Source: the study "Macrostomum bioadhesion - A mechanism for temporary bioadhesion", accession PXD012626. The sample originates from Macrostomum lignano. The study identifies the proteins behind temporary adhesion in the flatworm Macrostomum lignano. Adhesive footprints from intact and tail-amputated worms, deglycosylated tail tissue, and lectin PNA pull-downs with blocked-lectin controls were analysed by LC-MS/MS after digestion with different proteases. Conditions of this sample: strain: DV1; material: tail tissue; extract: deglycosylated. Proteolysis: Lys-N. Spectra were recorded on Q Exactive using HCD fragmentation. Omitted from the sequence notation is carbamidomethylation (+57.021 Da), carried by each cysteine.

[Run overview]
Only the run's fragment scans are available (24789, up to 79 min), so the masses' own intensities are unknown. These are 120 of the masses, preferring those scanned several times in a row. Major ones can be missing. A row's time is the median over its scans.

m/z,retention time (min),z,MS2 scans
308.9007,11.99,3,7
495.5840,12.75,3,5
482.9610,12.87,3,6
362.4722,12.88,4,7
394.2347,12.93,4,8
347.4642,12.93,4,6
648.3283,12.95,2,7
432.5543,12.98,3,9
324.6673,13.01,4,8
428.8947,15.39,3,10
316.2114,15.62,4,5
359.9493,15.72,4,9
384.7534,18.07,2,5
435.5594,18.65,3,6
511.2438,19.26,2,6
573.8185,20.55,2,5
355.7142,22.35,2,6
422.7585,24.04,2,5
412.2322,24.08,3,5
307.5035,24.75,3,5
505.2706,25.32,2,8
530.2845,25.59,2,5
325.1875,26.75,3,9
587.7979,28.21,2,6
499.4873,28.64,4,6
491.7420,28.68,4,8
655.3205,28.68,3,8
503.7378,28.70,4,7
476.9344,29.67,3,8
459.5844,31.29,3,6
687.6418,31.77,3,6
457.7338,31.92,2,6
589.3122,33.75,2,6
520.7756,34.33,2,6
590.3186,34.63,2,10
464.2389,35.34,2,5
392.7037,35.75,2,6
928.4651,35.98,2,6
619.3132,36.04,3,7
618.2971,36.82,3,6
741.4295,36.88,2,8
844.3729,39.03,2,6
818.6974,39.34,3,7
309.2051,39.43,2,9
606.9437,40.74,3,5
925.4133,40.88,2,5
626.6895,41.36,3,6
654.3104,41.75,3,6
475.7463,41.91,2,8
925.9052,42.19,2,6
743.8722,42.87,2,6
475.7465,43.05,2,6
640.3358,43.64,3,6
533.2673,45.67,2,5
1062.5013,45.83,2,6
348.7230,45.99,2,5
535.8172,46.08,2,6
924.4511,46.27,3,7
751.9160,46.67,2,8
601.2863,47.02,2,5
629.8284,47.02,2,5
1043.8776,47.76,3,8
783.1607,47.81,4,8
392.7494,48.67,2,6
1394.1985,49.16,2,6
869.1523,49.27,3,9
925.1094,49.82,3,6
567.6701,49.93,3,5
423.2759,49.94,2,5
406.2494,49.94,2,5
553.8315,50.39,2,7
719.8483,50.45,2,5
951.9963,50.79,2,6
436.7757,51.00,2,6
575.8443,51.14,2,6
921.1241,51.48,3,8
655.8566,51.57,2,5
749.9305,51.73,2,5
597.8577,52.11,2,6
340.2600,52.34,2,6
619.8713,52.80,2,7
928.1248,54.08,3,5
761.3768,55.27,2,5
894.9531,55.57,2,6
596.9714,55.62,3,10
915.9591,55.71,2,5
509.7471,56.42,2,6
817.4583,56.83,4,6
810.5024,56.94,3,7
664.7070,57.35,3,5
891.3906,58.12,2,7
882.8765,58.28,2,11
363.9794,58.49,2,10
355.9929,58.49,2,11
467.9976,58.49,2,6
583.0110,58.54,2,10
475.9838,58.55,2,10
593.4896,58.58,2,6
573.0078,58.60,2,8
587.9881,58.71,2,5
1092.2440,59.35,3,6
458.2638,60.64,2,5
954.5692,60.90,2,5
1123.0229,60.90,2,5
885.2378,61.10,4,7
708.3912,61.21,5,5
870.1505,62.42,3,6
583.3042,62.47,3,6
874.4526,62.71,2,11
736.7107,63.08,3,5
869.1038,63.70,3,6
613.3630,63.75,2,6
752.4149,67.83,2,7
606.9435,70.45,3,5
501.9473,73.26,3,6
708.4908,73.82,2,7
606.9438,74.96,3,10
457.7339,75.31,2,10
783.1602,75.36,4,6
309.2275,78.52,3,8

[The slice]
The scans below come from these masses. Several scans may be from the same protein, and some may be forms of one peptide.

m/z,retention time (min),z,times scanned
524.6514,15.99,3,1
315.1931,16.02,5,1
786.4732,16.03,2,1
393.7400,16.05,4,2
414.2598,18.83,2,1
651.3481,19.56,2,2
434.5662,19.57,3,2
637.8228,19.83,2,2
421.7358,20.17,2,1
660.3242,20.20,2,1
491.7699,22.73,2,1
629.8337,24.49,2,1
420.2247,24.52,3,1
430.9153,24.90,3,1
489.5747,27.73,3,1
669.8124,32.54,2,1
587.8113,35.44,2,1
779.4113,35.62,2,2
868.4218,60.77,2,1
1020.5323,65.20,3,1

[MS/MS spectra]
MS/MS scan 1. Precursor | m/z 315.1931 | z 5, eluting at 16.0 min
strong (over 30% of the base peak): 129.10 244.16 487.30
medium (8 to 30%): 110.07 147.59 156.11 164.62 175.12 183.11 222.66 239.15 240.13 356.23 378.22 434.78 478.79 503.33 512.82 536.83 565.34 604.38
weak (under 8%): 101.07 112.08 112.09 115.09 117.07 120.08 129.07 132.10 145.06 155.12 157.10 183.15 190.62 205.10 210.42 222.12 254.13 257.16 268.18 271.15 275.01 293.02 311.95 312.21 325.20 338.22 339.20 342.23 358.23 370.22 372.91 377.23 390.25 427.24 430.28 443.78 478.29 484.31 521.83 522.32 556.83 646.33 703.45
Peak labels: 390.25: y3 +RKS | 503.33: y4 +I | 604.38: y5 +T | 703.45: y6 +V | 430.28: y7++ +R | 487.30: y8++ +N | 325.20: y8+++ | 536.83: y9++ +V | 358.23: y9+++ | 565.34: y10++ +G | 377.23: y10+++ | 257.16: b2 +KQ | 356.23: b3 +V | 478.29: y8-H2O++ | 478.79: y8-NH3++ | 556.83: y10-NH3++ | 239.15: b2-H2O | 240.13: b2-NH3 | 338.22: b3-H2O | 339.20: b3-NH3 | 370.22: int(VNR) | 427.24: int(GVNR) | 101.07: Q immonium | 112.09: R-NH3 immonium
Candidate: KQVSGVNRVTIRKS, secure, 99%
Protein: NAC-A/B domain-containing protein (A0A1I8H889)

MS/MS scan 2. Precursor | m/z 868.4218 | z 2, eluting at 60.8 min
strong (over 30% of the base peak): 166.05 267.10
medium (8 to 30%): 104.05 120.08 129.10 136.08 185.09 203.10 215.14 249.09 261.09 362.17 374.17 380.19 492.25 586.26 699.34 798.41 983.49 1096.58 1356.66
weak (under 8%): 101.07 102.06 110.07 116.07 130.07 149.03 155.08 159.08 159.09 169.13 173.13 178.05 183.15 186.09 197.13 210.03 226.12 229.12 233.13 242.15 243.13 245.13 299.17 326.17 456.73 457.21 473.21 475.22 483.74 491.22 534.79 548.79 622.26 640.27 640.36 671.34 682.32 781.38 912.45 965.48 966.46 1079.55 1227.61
Peak labels: 166.05: y1 +M[Oxidation] | 267.10: y2 +T | 380.19: y3 +L | 640.27: y5 +ME | 586.26: b5 | 699.34: b6 +I | 798.41: b7 +V | 912.45: b8 +N | 456.73: b8++ | 983.49: b9 +A | 492.25: b9++ | 1096.58: b10 +I | 548.79: b10++ | 1227.61: b11 +M | 1356.66: b12 +E | 203.10: y2-CH4SO | 249.09: y2-H2O | 362.17: y3-H2O | 491.22: y4-H2O | 622.26: y5-H2O | 226.12: b2-NH3 | 682.32: b6-NH3 | 781.38: b7-NH3 | 965.48: b9-H2O | 966.46: b9-NH3 | 483.74: b9-NH3++ | 1079.55: b10-NH3 | 671.34: a6 | 186.09: int(NA) | 197.13: int(LT-H2O) | 215.14: int(LT) | 229.12: int(DI) | 243.13: int(EL) | 245.13: int(IM) | 261.09: int(ME) | 299.17: int(NAI) | 374.17: int(IME) | 457.21: int(NNDI) | 475.22: int(MELT) | 102.06: E immonium | 104.05: M immonium
Candidate: KNNNDIVNAIMELTM[Oxidation], secure, 99%
Protein: NAC-A/B domain-containing protein (A0A1I8H889)

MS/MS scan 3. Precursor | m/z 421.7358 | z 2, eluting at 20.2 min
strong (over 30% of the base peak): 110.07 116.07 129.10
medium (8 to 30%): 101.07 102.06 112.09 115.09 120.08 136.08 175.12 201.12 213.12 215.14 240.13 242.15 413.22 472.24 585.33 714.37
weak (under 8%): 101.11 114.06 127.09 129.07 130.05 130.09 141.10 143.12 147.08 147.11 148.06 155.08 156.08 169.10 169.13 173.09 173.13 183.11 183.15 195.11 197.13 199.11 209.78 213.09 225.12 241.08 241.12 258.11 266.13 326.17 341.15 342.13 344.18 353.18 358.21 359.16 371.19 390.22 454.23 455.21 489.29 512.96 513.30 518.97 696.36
Peak labels: 116.07: y1 +P | 173.09: y2 +G | 359.16: y4 +EG | 472.24: y5 +L | 714.37: y7 +LE | 155.08: y2-H2O | 341.15: y4-H2O | 454.23: y5-H2O | 696.36: y7-H2O | 101.11: a1 | 413.22: prec-NH3++ | 102.06: E immonium
Candidate: KLELEGGP, probable, 90%
Protein: Uncharacterized protein (BOX15_Mlig007387g1, A0A267EGK1)

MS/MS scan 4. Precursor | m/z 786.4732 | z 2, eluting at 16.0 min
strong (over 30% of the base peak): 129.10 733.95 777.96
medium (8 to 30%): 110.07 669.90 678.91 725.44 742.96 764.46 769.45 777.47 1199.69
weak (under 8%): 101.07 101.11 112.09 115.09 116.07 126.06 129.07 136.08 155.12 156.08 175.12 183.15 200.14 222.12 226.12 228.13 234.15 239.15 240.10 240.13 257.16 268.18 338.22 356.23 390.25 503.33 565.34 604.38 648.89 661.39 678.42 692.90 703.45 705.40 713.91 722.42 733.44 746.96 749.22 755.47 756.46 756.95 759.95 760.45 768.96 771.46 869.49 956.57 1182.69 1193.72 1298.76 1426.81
The same neutral mass as scan 1, at another charge and at about the same time. Shared peaks include scan 1's b2, b3, y3, y4, y5, y6 and y10++.
Peak labels: 234.15: y2 +KS | 390.25: y3 +R | 503.33: y4 +I | 604.38: y5 +T | 703.45: y6 +V | 565.34: y10++ | 722.42: y13++ +QVS | 257.16: b2 +KQ | 356.23: b3 +V | 869.49: b8 | 1182.69: b11 +VTI | 669.90: b12++ +R | 733.95: b13++ +K | 956.57: y8-NH3 | 1199.69: y11-NH3 | 1298.76: y12-NH3 | 1426.81: y13-NH3 | 713.91: y13-NH3++ | 239.15: b2-H2O | 240.13: b2-NH3 | 338.22: b3-H2O | 661.39: b12-NH3++ | 725.44: b13-NH3++ | 101.11: a1 | 777.47: prec-H2O++ | 777.96: prec-NH3++ | 200.14: int(QV-CO) | 228.13: int(QV) | 101.07: Q immonium | 112.09: R-NH3 immonium
Candidate: KQVSGVNRVTIRKS, secure, 99%
Protein: NAC-A/B domain-containing protein (A0A1I8H889)

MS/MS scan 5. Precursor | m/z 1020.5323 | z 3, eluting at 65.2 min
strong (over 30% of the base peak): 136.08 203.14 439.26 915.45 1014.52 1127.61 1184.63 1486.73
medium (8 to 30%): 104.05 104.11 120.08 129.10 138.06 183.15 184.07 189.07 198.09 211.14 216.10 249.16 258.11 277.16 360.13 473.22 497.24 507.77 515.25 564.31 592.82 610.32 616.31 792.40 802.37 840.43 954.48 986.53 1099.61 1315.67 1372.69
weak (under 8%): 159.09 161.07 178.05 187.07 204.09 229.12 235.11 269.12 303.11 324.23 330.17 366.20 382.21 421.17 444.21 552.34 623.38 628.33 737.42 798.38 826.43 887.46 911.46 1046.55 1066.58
Peak labels: 203.14: y2 +LA | 366.20: y3 +Y | 616.31: b6 | 802.37: b8 +EG | 915.45: b9 +L | 1014.52: b10 +V | 507.77: b10++ | 1127.61: b11 +L | 564.31: b11++ | 1184.63: b12 +G | 592.82: b12++ | 1315.67: b13 +M | 1372.69: b14 +G | 1486.73: b15 +N | 792.40: b16++ +P | 840.43: b17-NH3++ | 954.48: b19-NH3++ | 1046.55: b21-NH3++ | 887.46: a9 | 986.53: a10 | 1099.61: a11 | 161.07: int(GM-CO) | 183.15: int(PL-CO) | 187.07: int(EG) | 189.07: int(GM) | 198.09: int(NT-H2O) | 211.14: int(PL) | 216.10: int(NT) | 229.12: int(LD) | 235.11: int(AY) | 249.16: int(YL-CO) | 258.11: int(DAA) | 269.12: int(GNP) | 277.16: int(YL) | 303.11: int(MGN) | 324.23: int(PLL) | 330.17: int(TID) | 360.13: int(GMGN) | 382.21: int(GNPL) | 421.17: int(DAAY) | 439.26: int(PLLD) | 444.21: int(NTID) | 552.34: int(PLLDL) | 623.38: int(PLLDLA) | 104.05: M immonium | 136.08: Y immonium
Candidate: [Acetyl]-STTGAREGLVLGMGNPLLDLANTIDAAYLA, probable, 90%
Protein: adenosine kinase (A0A1I8IAV0)

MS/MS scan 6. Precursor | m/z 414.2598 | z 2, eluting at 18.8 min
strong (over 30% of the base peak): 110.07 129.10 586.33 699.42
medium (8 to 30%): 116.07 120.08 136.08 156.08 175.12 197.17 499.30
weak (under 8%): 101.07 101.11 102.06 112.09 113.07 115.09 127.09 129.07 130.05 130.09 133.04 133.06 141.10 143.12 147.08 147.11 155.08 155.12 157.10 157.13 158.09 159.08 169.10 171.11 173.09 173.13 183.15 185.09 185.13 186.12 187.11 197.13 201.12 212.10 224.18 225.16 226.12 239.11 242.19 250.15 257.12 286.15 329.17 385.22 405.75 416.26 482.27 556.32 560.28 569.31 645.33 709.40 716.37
Peak labels: 175.12: y1 +R | 499.30: y4 +PNL | 250.15: y4++ | 586.33: y5 +S | 699.42: y6 +L | 242.19: b2 +KL | 158.09: y1-NH3 | 385.22: y3-NH3 | 482.27: y4-NH3 | 569.31: y5-NH3 | 224.18: b2-H2O | 225.16: b2-NH3 | 101.11: a1 | 405.75: prec-NH3++ | 112.09: R-NH3 immonium
Candidate: KLSPNLR, probable, 90%
Protein: Uncharacterized protein (BOX15_Mlig007387g1, A0A267EGK1)

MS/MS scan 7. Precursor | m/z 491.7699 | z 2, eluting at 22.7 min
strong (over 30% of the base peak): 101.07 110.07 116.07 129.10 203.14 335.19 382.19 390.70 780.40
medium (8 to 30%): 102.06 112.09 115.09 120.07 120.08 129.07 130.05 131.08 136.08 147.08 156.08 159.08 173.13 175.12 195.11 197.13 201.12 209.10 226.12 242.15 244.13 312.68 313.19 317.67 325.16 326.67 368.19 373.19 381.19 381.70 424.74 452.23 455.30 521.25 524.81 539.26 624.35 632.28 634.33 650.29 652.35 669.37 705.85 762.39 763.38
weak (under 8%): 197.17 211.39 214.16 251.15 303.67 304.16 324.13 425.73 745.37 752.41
Peak labels: 203.14: y2 +LA | 244.13: b2 +KD | 381.19: b3 +H | 452.23: b4 +A | 539.26: b5 +S | 652.35: b6 +I | 326.67: b6++ | 780.40: b7 +Q | 390.70: b7++ | 313.19: y3-H2O | 226.12: b2-H2O | 521.25: b5-H2O | 634.33: b6-H2O | 317.67: b6-H2O++ | 762.39: b7-H2O | 763.38: b7-NH3 | 381.70: b7-H2O++ | 382.19: b7-NH3++ | 624.35: a6 | 752.41: a7 | 324.13: int(DHA) | 101.07: Q immonium | 110.07: H immonium
Candidate: KDHASIQLA, secure, 99%
Protein: NAC-A/B domain-containing protein (A0A1I8H889)

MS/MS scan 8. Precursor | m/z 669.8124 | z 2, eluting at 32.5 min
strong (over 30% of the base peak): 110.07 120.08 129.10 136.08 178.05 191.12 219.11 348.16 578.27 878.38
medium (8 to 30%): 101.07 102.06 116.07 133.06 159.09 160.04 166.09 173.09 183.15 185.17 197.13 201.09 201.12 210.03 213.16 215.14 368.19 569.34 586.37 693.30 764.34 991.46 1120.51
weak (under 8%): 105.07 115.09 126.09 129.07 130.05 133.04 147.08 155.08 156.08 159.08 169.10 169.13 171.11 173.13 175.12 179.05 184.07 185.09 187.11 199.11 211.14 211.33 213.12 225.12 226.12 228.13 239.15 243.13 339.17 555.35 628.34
Peak labels: 133.06: y2 +GG | 578.27: y6 | 693.30: y7 +D | 764.34: y8 +A | 878.38: y9 +N | 991.46: y10 +L | 1120.51: y11 +E | 219.11: b2 +FA | 348.16: b3 +E | 191.12: a2 | 159.08: int(TG) | 173.09: int(AE-CO) | 201.09: int(AE) | 215.14: int(EL-CO) | 225.12: int(EL-H2O) | 228.13: int(LN) | 243.13: int(EL) | 102.06: E immonium | 120.08: F immonium
Candidate: FAELNADGRMTGG, secure, 99%
Protein: NAC-A/B domain-containing protein (A0A1I8H889)

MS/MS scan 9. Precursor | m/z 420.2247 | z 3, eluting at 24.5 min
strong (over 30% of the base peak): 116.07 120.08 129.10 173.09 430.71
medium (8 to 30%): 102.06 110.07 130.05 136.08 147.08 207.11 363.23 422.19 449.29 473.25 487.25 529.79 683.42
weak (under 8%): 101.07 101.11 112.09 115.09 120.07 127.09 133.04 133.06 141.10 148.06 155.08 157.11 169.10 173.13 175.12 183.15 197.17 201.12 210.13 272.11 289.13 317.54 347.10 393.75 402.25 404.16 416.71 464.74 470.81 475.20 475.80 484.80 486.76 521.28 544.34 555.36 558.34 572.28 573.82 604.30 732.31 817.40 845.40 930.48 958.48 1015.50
Peak labels: 116.07: y1 +P | 173.09: y2 +G | 555.36: y5 +RII | 683.42: y6 +Q | 289.13: b2 +KC | 404.16: b3 +D | 475.20: b4 +A | 430.71: b7++ +TQR | 487.25: b8++ +I | 155.08: y2-H2O | 272.11: b2-NH3 | 422.19: b7-NH3++ | 101.11: a1 | 347.10: int(CDA) | 101.07: Q immonium | 112.09: R-NH3 immonium | 133.04: C(cam) immonium
Candidate: KCDATQRIIGP, secure, 99%
Protein: NAC-A/B domain-containing protein (A0A1I8H889)

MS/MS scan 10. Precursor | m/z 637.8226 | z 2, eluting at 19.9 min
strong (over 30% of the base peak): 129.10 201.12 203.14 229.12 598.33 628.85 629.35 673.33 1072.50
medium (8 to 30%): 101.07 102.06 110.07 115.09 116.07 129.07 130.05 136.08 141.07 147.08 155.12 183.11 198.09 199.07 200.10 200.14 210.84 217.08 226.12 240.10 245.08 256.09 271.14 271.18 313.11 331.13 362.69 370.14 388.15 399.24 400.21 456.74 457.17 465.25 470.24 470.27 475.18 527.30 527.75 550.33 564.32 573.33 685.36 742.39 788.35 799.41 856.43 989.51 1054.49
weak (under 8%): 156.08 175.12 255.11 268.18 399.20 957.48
Peak labels: 203.14: y2 +LA | 200.14: b2 +KA | 271.18: b3 +A | 399.24: b5 +GA | 470.27: b6 +A | 527.30: b7 +G | 598.33: b8 +A | 685.36: b9 +S | 742.39: b10 +G | 799.41: b11 +G | 400.21: b11++ | 856.43: b12 +G | 957.48: b13 +T | 1072.50: b14 +D | 183.11: b2-NH3 | 362.69: b10-H2O++ | 470.24: b13-H2O++ | 1054.49: b14-H2O | 527.75: b14-H2O++ | 200.10: int(AAG) | 271.14: int(AAGA) | 331.13: int(GGTD)
Candidate: KAAGAAGASGGGTDLA, secure, 99%
Protein: NAC-A/B domain-containing protein (A0A1I8H889)

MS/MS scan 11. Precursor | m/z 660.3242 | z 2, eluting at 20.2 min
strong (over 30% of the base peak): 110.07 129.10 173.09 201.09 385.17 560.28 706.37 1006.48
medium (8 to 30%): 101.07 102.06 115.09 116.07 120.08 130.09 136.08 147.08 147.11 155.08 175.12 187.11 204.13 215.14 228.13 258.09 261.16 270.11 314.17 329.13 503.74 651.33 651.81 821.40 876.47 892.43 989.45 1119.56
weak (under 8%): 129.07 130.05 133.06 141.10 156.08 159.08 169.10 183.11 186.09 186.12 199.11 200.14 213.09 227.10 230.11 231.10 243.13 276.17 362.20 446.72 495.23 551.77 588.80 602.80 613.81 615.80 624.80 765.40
Peak labels: 147.11: y1 +K | 204.13: y2 +G | 261.16: y3 +G | 362.20: y4 +T | 706.37: y7 +GRM | 821.40: y8 +D | 892.43: y9 +A | 446.72: y9++ | 1006.48: y10 +N | 503.74: y10++ | 1119.56: y11 +L | 560.28: y11++ | 624.80: y12++ +E | 201.09: b2 +AE | 314.17: b3 +L | 129.10: y1-H2O | 130.09: y1-NH3 | 186.12: y2-H2O | 187.11: y2-NH3 | 989.45: y10-NH3 | 495.23: y10-NH3++ | 551.77: y11-NH3++ | 615.80: y12-H2O++ | 173.09: a2 | 651.81: prec-NH3++ | 159.08: int(TG) | 186.09: int(NA) | 200.14: int(LN-CO) | 215.14: int(EL-CO) | 228.13: int(LN) | 243.13: int(EL) | 102.06: E immonium
Candidate: AELNADGRMTGGK, secure, 99%
Protein: NAC-A/B domain-containing protein (A0A1I8H889)

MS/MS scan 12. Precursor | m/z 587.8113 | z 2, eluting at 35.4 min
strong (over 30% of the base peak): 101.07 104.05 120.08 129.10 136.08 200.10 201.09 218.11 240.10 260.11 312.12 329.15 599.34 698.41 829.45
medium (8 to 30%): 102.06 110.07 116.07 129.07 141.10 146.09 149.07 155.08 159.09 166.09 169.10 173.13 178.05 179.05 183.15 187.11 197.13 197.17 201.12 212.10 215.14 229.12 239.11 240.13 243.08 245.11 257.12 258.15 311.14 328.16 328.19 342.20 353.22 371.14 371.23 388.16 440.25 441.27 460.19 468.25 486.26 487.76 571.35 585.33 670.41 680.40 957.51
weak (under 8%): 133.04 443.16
Peak labels: 218.11: y2 +QA | 258.15: b2 +KE | 371.23: b3 +I | 486.26: b4 +D | 599.34: b5 +L | 698.41: b6 +V | 829.45: b7 +M | 957.51: b8 +Q | 200.10: y2-H2O | 201.09: y2-NH3 | 328.16: y3-H2O | 329.15: y3-NH3 | 460.19: y4-NH3 | 240.13: b2-H2O | 353.22: b3-H2O | 468.25: b4-H2O | 680.40: b6-H2O | 571.35: a5 | 670.41: a6 | 328.19: int(DLV) | 342.20: int(IDL) | 388.16: int(MQQ) | 441.27: int(IDLV) | 101.07: Q immonium | 102.06: E immonium | 104.05: M immonium
Candidate: KEIDLVMQQA, secure, 99%
Protein: NAC-A/B domain-containing protein (A0A1I8H889)

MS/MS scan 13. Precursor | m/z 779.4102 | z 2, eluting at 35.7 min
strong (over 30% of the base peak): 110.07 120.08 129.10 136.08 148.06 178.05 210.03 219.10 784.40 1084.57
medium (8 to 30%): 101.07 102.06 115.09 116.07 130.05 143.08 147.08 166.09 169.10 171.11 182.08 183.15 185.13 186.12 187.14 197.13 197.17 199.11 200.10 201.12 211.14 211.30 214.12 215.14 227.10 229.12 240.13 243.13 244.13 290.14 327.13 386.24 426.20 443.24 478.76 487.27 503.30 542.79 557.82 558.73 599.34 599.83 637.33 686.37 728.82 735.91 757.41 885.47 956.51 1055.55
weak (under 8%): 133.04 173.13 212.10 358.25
Peak labels: 148.06: y1 +E | 219.10: y2 +A | 290.14: y3 +A | 599.34: b5 | 686.37: b6 +S | 757.41: b7 +A | 885.47: b8 +Q | 443.24: b8++ | 956.51: b9 +A | 478.76: b9++ | 1084.57: b10 +Q | 542.79: b10++ | 130.05: y1-H2O | 214.12: int(AAA) | 101.07: Q immonium | 102.06: E immonium
Candidate: KIEDLSAQAQIAAAE, secure, 99%
Protein: NAC-A/B domain-containing protein (A0A1I8H889)

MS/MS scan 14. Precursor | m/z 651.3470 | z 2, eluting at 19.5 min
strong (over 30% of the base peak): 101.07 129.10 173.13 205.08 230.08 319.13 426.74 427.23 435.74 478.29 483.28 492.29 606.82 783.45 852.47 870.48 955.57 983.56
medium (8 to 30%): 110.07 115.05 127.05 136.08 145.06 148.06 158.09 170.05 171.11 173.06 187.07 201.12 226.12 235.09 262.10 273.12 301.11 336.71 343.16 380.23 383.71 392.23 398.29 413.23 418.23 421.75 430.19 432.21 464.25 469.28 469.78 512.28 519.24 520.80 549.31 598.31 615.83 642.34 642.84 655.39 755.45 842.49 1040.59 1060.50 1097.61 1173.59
Peak labels: 205.08: y2 +DA | 262.10: y3 +G | 319.13: y4 +G | 432.21: y5 +I | 519.24: y6 +S | 1060.50: y11 | 1173.59: y12 +L | 398.29: b3 +KLR | 655.39: b6 +EGA | 783.45: b7 +Q | 392.23: b7++ | 870.48: b8 +S | 435.74: b8++ | 983.56: b9 +I | 492.29: b9++ | 1040.59: b10 +G | 520.80: b10++ | 1097.61: b11 +G | 549.31: b11++ | 606.82: b12++ +D | 187.07: y2-H2O | 301.11: y4-H2O | 383.71: b7-NH3++ | 852.47: b8-H2O | 426.74: b8-H2O++ | 427.23: b8-NH3++ | 483.28: b9-H2O++ | 512.28: b10-NH3++ | 598.31: b12-NH3++ | 755.45: a7 | 842.49: a8 | 955.57: a9 | 642.34: prec-H2O++ | 642.84: prec-NH3++ | 115.05: int(GG) | 145.06: int(GD-CO) | 171.11: int(IG) | 173.06: int(GD) | 173.13: int(SI-CO) | 201.12: int(SI) | 230.08: int(GGD) | 343.16: int(IGGD) | 101.07: Q immonium
Candidate: KLREGAQSIGGDA, secure, 99%
Protein: NAC-A/B domain-containing protein (A0A1I8H889)

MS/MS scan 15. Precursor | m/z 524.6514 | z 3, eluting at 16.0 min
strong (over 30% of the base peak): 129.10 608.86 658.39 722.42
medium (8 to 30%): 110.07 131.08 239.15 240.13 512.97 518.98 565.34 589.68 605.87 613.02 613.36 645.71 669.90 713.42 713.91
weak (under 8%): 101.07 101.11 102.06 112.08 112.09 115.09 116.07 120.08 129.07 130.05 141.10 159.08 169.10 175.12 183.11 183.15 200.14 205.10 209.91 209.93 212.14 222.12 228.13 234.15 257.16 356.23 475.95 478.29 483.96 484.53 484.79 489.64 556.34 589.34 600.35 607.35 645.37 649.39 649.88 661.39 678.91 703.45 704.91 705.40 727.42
The same neutral mass as scan 4, at another charge and at about the same time. The peaks in common include that scan's b2, b3, b12++, y2, y6, y10++ and y13++.
Peak labels: 234.15: y2 +KS | 703.45: y6 | 565.34: y10++ | 608.86: y11++ +S | 658.39: y12++ +V | 722.42: y13++ +Q | 257.16: b2 +KQ | 356.23: b3 +V | 484.79: b9++ | 669.90: b12++ +TIR | 556.34: y10-H2O++ | 600.35: y11-NH3++ | 649.39: y12-H2O++ | 649.88: y12-NH3++ | 713.42: y13-H2O++ | 713.91: y13-NH3++ | 239.15: b2-H2O | 240.13: b2-NH3 | 120.08: b2-H2O++ | 661.39: b12-NH3++ | 101.11: a1 | 518.98: prec-NH3+++ | 200.14: int(QV-CO) | 228.13: int(QV) | 101.07: Q immonium | 112.09: R-NH3 immonium
Candidate: KQVSGVNRVTIRKS, secure, 99%
Protein: NAC-A/B domain-containing protein (A0A1I8H889)

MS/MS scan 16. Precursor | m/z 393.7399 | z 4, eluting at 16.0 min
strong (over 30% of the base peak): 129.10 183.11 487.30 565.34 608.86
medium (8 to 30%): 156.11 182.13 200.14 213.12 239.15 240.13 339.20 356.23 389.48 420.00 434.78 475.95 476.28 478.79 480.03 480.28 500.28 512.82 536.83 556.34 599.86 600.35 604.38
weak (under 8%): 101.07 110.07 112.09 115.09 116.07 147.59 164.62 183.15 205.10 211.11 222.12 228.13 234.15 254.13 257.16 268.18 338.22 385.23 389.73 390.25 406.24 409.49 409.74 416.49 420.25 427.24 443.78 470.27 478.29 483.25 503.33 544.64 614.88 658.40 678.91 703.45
Same neutral mass as scan 4, in a different charge state and at about the same time. The peaks in common include scan 4's b2, b3, y2, y3, y4, y5, y6 and y10++.
Peak labels: 234.15: y2 +KS | 390.25: y3 +R | 503.33: y4 +I | 604.38: y5 +T | 703.45: y6 +V | 487.30: y8++ +NR | 536.83: y9++ +V | 565.34: y10++ +G | 608.86: y11++ +S | 406.24: y11+++ | 658.40: y12++ +V | 257.16: b2 +KQ | 356.23: b3 +V | 500.28: b5 +SG | 478.29: y8-H2O++ | 478.79: y8-NH3++ | 556.34: y10-H2O++ | 599.86: y11-H2O++ | 600.35: y11-NH3++ | 239.15: b2-H2O | 240.13: b2-NH3 | 338.22: b3-H2O | 339.20: b3-NH3 | 483.25: b5-NH3 | 389.48: prec-NH3++++ | 200.14: int(QV-CO) | 228.13: int(QV) | 427.24: int(GVNR) | 101.07: Q immonium | 112.09: R-NH3 immonium | 389.73: prec-NH3++++ isotope
Candidate: KQVSGVNRVTIRKS, secure, 99%
Protein: NAC-A/B domain-containing protein (A0A1I8H889)

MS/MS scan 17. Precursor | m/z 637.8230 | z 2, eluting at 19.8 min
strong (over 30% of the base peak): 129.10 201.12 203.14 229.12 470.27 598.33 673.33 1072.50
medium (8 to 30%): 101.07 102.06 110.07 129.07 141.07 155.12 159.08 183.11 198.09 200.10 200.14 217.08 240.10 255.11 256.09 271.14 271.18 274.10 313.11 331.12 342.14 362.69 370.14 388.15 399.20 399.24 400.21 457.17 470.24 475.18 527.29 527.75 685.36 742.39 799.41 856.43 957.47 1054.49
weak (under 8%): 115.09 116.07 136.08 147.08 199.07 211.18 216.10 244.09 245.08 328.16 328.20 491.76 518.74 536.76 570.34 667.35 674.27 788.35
Same precursor as scan 10 and at about the same time. Shared peaks include scan 10's b9, b10, b11, b11++, b12, b13, b14 and y2.
Peak labels: 203.14: y2 +LA | 200.14: b2 +KA | 271.18: b3 +A | 328.20: b4 +G | 399.24: b5 +A | 470.27: b6 +A | 527.29: b7 +G | 598.33: b8 +A | 685.36: b9 +S | 742.39: b10 +G | 799.41: b11 +G | 400.21: b11++ | 856.43: b12 +G | 957.47: b13 +T | 1072.50: b14 +D | 536.76: b14++ | 183.11: b2-NH3 | 667.35: b9-H2O | 362.69: b10-H2O++ | 470.24: b13-H2O++ | 1054.49: b14-H2O | 527.75: b14-H2O++ | 570.34: a8 | 101.07: int(AG-CO) | 129.07: int(AG) | 141.07: int(AS-H2O) | 159.08: int(AS) | 198.09: int(GAS-H2O) | 199.07: int(TD-H2O) | 200.10: int(AAG) | 201.12: int(DL-CO) | 216.10: int(GAS) | 217.08: int(TD) | 229.12: int(DL) | 256.09: int(GTD-H2O) | 271.14: int(AAGA) | 274.10: int(GTD) | 331.12: int(GGTD)
Candidate: KAAGAAGASGGGTDLA, secure, 99%
Protein: NAC-A/B domain-containing protein (A0A1I8H889)

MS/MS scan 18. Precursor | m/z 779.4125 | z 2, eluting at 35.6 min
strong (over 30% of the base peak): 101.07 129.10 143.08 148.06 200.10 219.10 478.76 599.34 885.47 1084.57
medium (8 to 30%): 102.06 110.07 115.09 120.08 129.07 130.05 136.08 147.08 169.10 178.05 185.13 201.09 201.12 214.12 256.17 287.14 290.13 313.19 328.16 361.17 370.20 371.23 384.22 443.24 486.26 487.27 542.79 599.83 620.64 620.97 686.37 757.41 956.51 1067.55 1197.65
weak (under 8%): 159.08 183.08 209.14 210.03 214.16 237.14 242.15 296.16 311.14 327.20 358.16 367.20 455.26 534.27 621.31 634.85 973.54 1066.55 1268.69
The same precursor as scan 13 and at about the same time. Shared peaks include that scan's b8++, b9, b9++, b10, b10++, y1, y2 and y3.
Peak labels: 148.06: y1 +E | 219.10: y2 +A | 290.13: y3 +A | 361.17: y4 +A | 371.23: b3 +KIE | 486.26: b4 +D | 599.34: b5 +L | 686.37: b6 +S | 757.41: b7 +A | 885.47: b8 +Q | 443.24: b8++ | 956.51: b9 +A | 478.76: b9++ | 1084.57: b10 +Q | 542.79: b10++ | 1197.65: b11 +I | 1268.69: b12 +A | 634.85: b12++ | 130.05: y1-H2O | 201.09: y2-H2O | 370.20: b7-H2O++ | 1066.55: b10-H2O | 1067.55: b10-NH3 | 534.27: b10-NH3++ | 115.09: int(AA-CO) | 143.08: int(AA) | 159.08: int(SA) | 185.13: int(IA) | 200.10: int(AQ) | 201.12: int(LS) | 214.12: int(AAA) | 214.16: int(QI-CO) | 242.15: int(QI) | 256.17: int(IAA) | 287.14: int(SAQ) | 313.19: int(AQI) | 327.20: int(IAAA) | 328.16: int(QAQ) | 358.16: int(IED) | 384.22: int(AQIA) | 101.07: Q immonium | 102.06: E immonium
Candidate: KIEDLSAQAQIAAAE, secure, 99%
Protein: NAC-A/B domain-containing protein (A0A1I8H889)

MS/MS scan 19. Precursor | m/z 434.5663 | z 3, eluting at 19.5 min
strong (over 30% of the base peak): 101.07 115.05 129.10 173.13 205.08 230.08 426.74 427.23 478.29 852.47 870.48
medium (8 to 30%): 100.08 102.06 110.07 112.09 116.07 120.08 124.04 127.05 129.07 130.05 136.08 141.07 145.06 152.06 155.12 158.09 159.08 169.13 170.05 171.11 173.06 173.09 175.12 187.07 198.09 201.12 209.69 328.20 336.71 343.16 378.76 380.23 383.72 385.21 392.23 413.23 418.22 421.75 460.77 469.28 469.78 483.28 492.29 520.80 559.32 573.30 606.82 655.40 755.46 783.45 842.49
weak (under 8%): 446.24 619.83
The same neutral mass as scan 14, in a different charge state and at about the same time. Recurring here: that scan's b7, b7++, b8, b9++, b10++, b12++ and y2.
Peak labels: 205.08: y2 +DA | 328.20: b6++ | 783.45: b7 +Q | 392.23: b7++ | 870.48: b8 +S | 492.29: b9++ +I | 520.80: b10++ +G | 606.82: b12++ +GD | 187.07: y2-H2O | 383.72: b7-NH3++ | 852.47: b8-H2O | 426.74: b8-H2O++ | 427.23: b8-NH3++ | 483.28: b9-H2O++ | 755.46: a7 | 842.49: a8 | 230.08: int(GGD) | 343.16: int(IGGD) | 101.07: Q immonium | 102.06: E immonium | 112.09: R-NH3 immonium
Candidate: KLREGAQSIGGDA, secure, 99%
Protein: NAC-A/B domain-containing protein (A0A1I8H889)

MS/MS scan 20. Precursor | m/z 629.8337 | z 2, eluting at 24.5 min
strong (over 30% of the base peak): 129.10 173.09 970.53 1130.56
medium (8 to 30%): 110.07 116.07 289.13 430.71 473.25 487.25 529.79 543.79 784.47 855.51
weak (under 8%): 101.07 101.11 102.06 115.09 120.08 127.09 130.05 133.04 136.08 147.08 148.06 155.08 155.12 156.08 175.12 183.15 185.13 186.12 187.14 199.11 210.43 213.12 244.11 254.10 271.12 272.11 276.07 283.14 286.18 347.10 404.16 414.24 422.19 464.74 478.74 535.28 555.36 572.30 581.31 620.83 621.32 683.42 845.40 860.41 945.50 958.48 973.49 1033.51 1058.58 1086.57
Same neutral mass as scan 9, at another charge and at about the same time. Recurring here: scan 9's b2, b3, b7++, b8++, y1, y2, y5 and y6.
Peak labels: 116.07: y1 +P | 173.09: y2 +G | 286.18: y3 +I | 555.36: y5 +RI | 683.42: y6 +Q | 784.47: y7 +T | 855.51: y8 +A | 970.53: y9 +D | 1130.56: y10 +C | 289.13: b2 +KC | 404.16: b3 +D | 860.41: b7 | 430.71: b7++ | 973.49: b8 +I | 487.25: b8++ | 1086.57: b9 +I | 543.79: b9++ | 572.30: b10++ +G | 155.08: y2-H2O | 271.12: b2-H2O | 272.11: b2-NH3 | 422.19: b7-NH3++ | 478.74: b8-NH3++ | 535.28: b9-NH3++ | 101.11: a1 | 945.50: a8 | 1058.58: a9 | 620.83: prec-H2O++ | 621.32: prec-NH3++ | 276.07: int(CD) | 347.10: int(CDA) | 101.07: Q immonium | 133.04: C(cam) immonium
Candidate: KCDATQRIIGP, secure, 99%
Protein: NAC-A/B domain-containing protein (A0A1I8H889)

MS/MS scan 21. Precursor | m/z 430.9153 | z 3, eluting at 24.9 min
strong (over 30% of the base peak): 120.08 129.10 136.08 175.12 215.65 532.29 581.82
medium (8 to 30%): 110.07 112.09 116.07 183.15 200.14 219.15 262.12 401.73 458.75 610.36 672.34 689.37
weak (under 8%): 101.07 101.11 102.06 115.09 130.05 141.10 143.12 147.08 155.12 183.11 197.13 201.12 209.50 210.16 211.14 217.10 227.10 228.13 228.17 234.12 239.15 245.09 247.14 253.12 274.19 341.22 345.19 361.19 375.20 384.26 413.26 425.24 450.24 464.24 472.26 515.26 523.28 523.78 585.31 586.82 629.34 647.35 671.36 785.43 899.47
Peak labels: 175.12: y1 +R | 215.65: y3++ +VR | 689.37: y6 +SGD | 345.19: y6++ | 401.73: y7++ +I | 458.75: y8++ +N | 532.29: y9++ +F | 581.82: y10++ +V | 228.17: b2 +KV | 413.26: y3-NH3 | 585.31: y5-NH3 | 671.36: y6-H2O | 672.34: y6-NH3 | 785.43: y7-NH3 | 899.47: y8-NH3 | 450.24: y8-NH3++ | 523.28: y9-H2O++ | 523.78: y9-NH3++ | 210.16: b2-H2O | 211.14: b2-NH3 | 472.26: b4-NH3 | 101.11: a1 | 425.24: prec-NH3+++ | 183.11: int(IS-H2O) | 200.14: int(NI-CO) | 201.12: int(IS) | 219.15: int(VF-CO) | 228.13: int(NI) | 234.12: int(FN-CO) | 247.14: int(VF) | 262.12: int(FN) | 361.19: int(VFN) | 375.20: int(FNI) | 112.09: R-NH3 immonium | 120.08: F immonium
Candidate: KVFNISGDVRR, secure, 99%
Protein: NAC-A/B domain-containing protein (A0A1I8H889)

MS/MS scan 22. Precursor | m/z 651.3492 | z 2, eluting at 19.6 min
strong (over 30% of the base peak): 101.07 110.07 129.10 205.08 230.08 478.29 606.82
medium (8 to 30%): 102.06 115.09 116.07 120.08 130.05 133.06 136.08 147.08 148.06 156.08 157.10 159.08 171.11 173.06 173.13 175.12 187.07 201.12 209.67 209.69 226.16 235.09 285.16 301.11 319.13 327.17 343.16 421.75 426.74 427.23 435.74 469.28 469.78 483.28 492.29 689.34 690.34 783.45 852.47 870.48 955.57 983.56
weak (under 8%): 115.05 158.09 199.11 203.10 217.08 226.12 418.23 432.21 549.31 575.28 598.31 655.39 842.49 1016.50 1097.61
Same precursor as scan 14 and at about the same time. The peaks in common include that scan's b9, b9++, b11, b11++, b12++, y2, y4 and y5.
Peak labels: 205.08: y2 +DA | 319.13: y4 +GG | 432.21: y5 +I | 655.39: b6 | 783.45: b7 +Q | 870.48: b8 +S | 435.74: b8++ | 983.56: b9 +I | 492.29: b9++ | 1097.61: b11 +GG | 549.31: b11++ | 606.82: b12++ +D | 187.07: y2-H2O | 301.11: y4-H2O | 852.47: b8-H2O | 426.74: b8-H2O++ | 427.23: b8-NH3++ | 483.28: b9-H2O++ | 598.31: b12-NH3++ | 842.49: a8 | 955.57: a9 | 230.08: int(GGD) | 343.16: int(IGGD) | 101.07: Q immonium | 102.06: E immonium
Candidate: KLREGAQSIGGDA, probable, 90%
Protein: NAC-A/B domain-containing protein (A0A1I8H889)

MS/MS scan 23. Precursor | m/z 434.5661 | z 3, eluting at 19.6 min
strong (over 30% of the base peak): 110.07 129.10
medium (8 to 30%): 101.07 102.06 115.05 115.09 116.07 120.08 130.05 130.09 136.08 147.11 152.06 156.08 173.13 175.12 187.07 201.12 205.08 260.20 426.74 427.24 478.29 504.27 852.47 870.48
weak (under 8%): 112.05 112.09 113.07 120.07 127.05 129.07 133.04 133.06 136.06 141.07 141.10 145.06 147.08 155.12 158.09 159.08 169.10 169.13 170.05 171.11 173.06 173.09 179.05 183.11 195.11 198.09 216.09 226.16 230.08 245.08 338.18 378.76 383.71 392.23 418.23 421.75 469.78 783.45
Same precursor as scan 19 and at about the same time. Shared peaks include scan 19's b7, b7++, b8 and y2.
Peak labels: 205.08: y2 +DA | 783.45: b7 | 392.23: b7++ | 870.48: b8 +S | 187.07: y2-H2O | 383.71: b7-NH3++ | 852.47: b8-H2O | 426.74: b8-H2O++ | 427.24: b8-NH3++ | 101.07: Q immonium | 102.06: E immonium | 112.09: R-NH3 immonium
Candidate: KLREGAQSIGGDA, probable, 90%
Protein: NAC-A/B domain-containing protein (A0A1I8H889)

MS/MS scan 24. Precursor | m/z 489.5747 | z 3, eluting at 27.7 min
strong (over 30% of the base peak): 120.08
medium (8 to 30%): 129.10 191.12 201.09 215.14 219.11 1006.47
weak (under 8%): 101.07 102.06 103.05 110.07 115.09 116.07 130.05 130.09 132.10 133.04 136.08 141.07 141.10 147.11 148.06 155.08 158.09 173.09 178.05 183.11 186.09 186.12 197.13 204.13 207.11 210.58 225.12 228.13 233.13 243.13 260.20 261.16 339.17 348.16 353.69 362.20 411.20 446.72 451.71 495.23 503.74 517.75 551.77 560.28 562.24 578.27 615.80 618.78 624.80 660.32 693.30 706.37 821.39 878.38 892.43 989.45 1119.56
Relative to scan 8, this peptide measures about 128.09 Da heavier. The peaks in common include scan 8's b2 and b3. Shifted by that mass: scan 8's y2 to 261.16 (y3 here), y6 to 706.37 (y7 here), y7 to 821.39 (y8 here), y8 to 892.43 (y9 here), y9 to 1006.47 (y10 here).
Peak labels: 147.11: y1 +K | 204.13: y2 +G | 261.16: y3 +G | 362.20: y4 +T | 706.37: y7 +GRM | 353.69: y7++ | 821.39: y8 +D | 411.20: y8++ | 892.43: y9 +A | 446.72: y9++ | 1006.47: y10 +N | 503.74: y10++ | 1119.56: y11 +L | 560.28: y11++ | 624.80: y12++ +E | 660.32: y13++ +A | 219.11: b2 +FA | 348.16: b3 +E | 129.10: y1-H2O | 130.09: y1-NH3 | 186.12: y2-H2O | 173.09: y4-NH3++ | 989.45: y10-NH3 | 495.23: y10-NH3++ | 551.77: y11-NH3++ | 615.80: y12-H2O++ | 191.12: a2 | 158.09: int(NA-CO) | 186.09: int(NA) | 201.09: int(AE) | 215.14: int(EL-CO) | 225.12: int(EL-H2O) | 228.13: int(LN) | 243.13: int(EL) | 102.06: E immonium | 120.08: F immonium
Candidate: FAELNADGRMTGGK, secure, 99%
Protein: NAC-A/B domain-containing protein (A0A1I8H889)

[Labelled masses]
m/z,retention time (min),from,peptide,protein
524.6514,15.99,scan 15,KQVSGVNRVTIRKS,NAC-A/B domain-containing protein (A0A1I8H889)
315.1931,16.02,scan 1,KQVSGVNRVTIRKS,NAC-A/B domain-containing protein (A0A1I8H889)
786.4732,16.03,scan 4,KQVSGVNRVTIRKS,NAC-A/B domain-containing protein (A0A1I8H889)
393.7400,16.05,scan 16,KQVSGVNRVTIRKS,NAC-A/B domain-containing protein (A0A1I8H889)
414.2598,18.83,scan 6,KLSPNLR,Uncharacterized protein (A0A267EGK1)
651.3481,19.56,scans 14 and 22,KLREGAQSIGGDA,NAC-A/B domain-containing protein (A0A1I8H889)
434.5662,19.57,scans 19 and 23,KLREGAQSIGGDA,NAC-A/B domain-containing protein (A0A1I8H889)
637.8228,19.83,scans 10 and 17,KAAGAAGASGGGTDLA,NAC-A/B domain-containing protein (A0A1I8H889)
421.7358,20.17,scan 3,KLELEGGP,Uncharacterized protein (A0A267EGK1)
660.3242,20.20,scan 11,AELNADGRMTGGK,NAC-A/B domain-containing protein (A0A1I8H889)
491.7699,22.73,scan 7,KDHASIQLA,NAC-A/B domain-containing protein (A0A1I8H889)
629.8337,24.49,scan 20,KCDATQRIIGP,NAC-A/B domain-containing protein (A0A1I8H889)
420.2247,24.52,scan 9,KCDATQRIIGP,NAC-A/B domain-containing protein (A0A1I8H889)
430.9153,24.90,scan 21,KVFNISGDVRR,NAC-A/B domain-containing protein (A0A1I8H889)
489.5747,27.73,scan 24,FAELNADGRMTGGK,NAC-A/B domain-containing protein (A0A1I8H889)
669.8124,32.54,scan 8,FAELNADGRMTGG,NAC-A/B domain-containing protein (A0A1I8H889)
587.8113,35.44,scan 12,KEIDLVMQQA,NAC-A/B domain-containing protein (A0A1I8H889)
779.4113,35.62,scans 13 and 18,KIEDLSAQAQIAAAE,NAC-A/B domain-containing protein (A0A1I8H889)
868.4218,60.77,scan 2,KNNNDIVNAIMELTM[Oxidation],NAC-A/B domain-containing protein (A0A1I8H889)
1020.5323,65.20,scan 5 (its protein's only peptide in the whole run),[Acetyl]-STTGAREGLVLGMGNPLLDLANTIDAAYLA,adenosine kinase (A0A1I8IAV0) (rests on one peptide)

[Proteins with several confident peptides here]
- Scans 1, 2, 4, 7, 8, 9, 10, 11, 12, 13, 14, 15, 16, 17, 18, 19, 20, 21, 22, 23 and 24: 12 peptides of NAC-A/B domain-containing protein (A0A1I8H889). These scans cover residues 19-63, 167-180, 208-251, 274-283 and 296-310 of its 310 residues.
- Scans 3 and 6: 2 peptides of Uncharacterized protein (BOX15_Mlig007387g1, A0A267EGK1). These scans cover residues 453-460 and 634-640 of its 669 residues.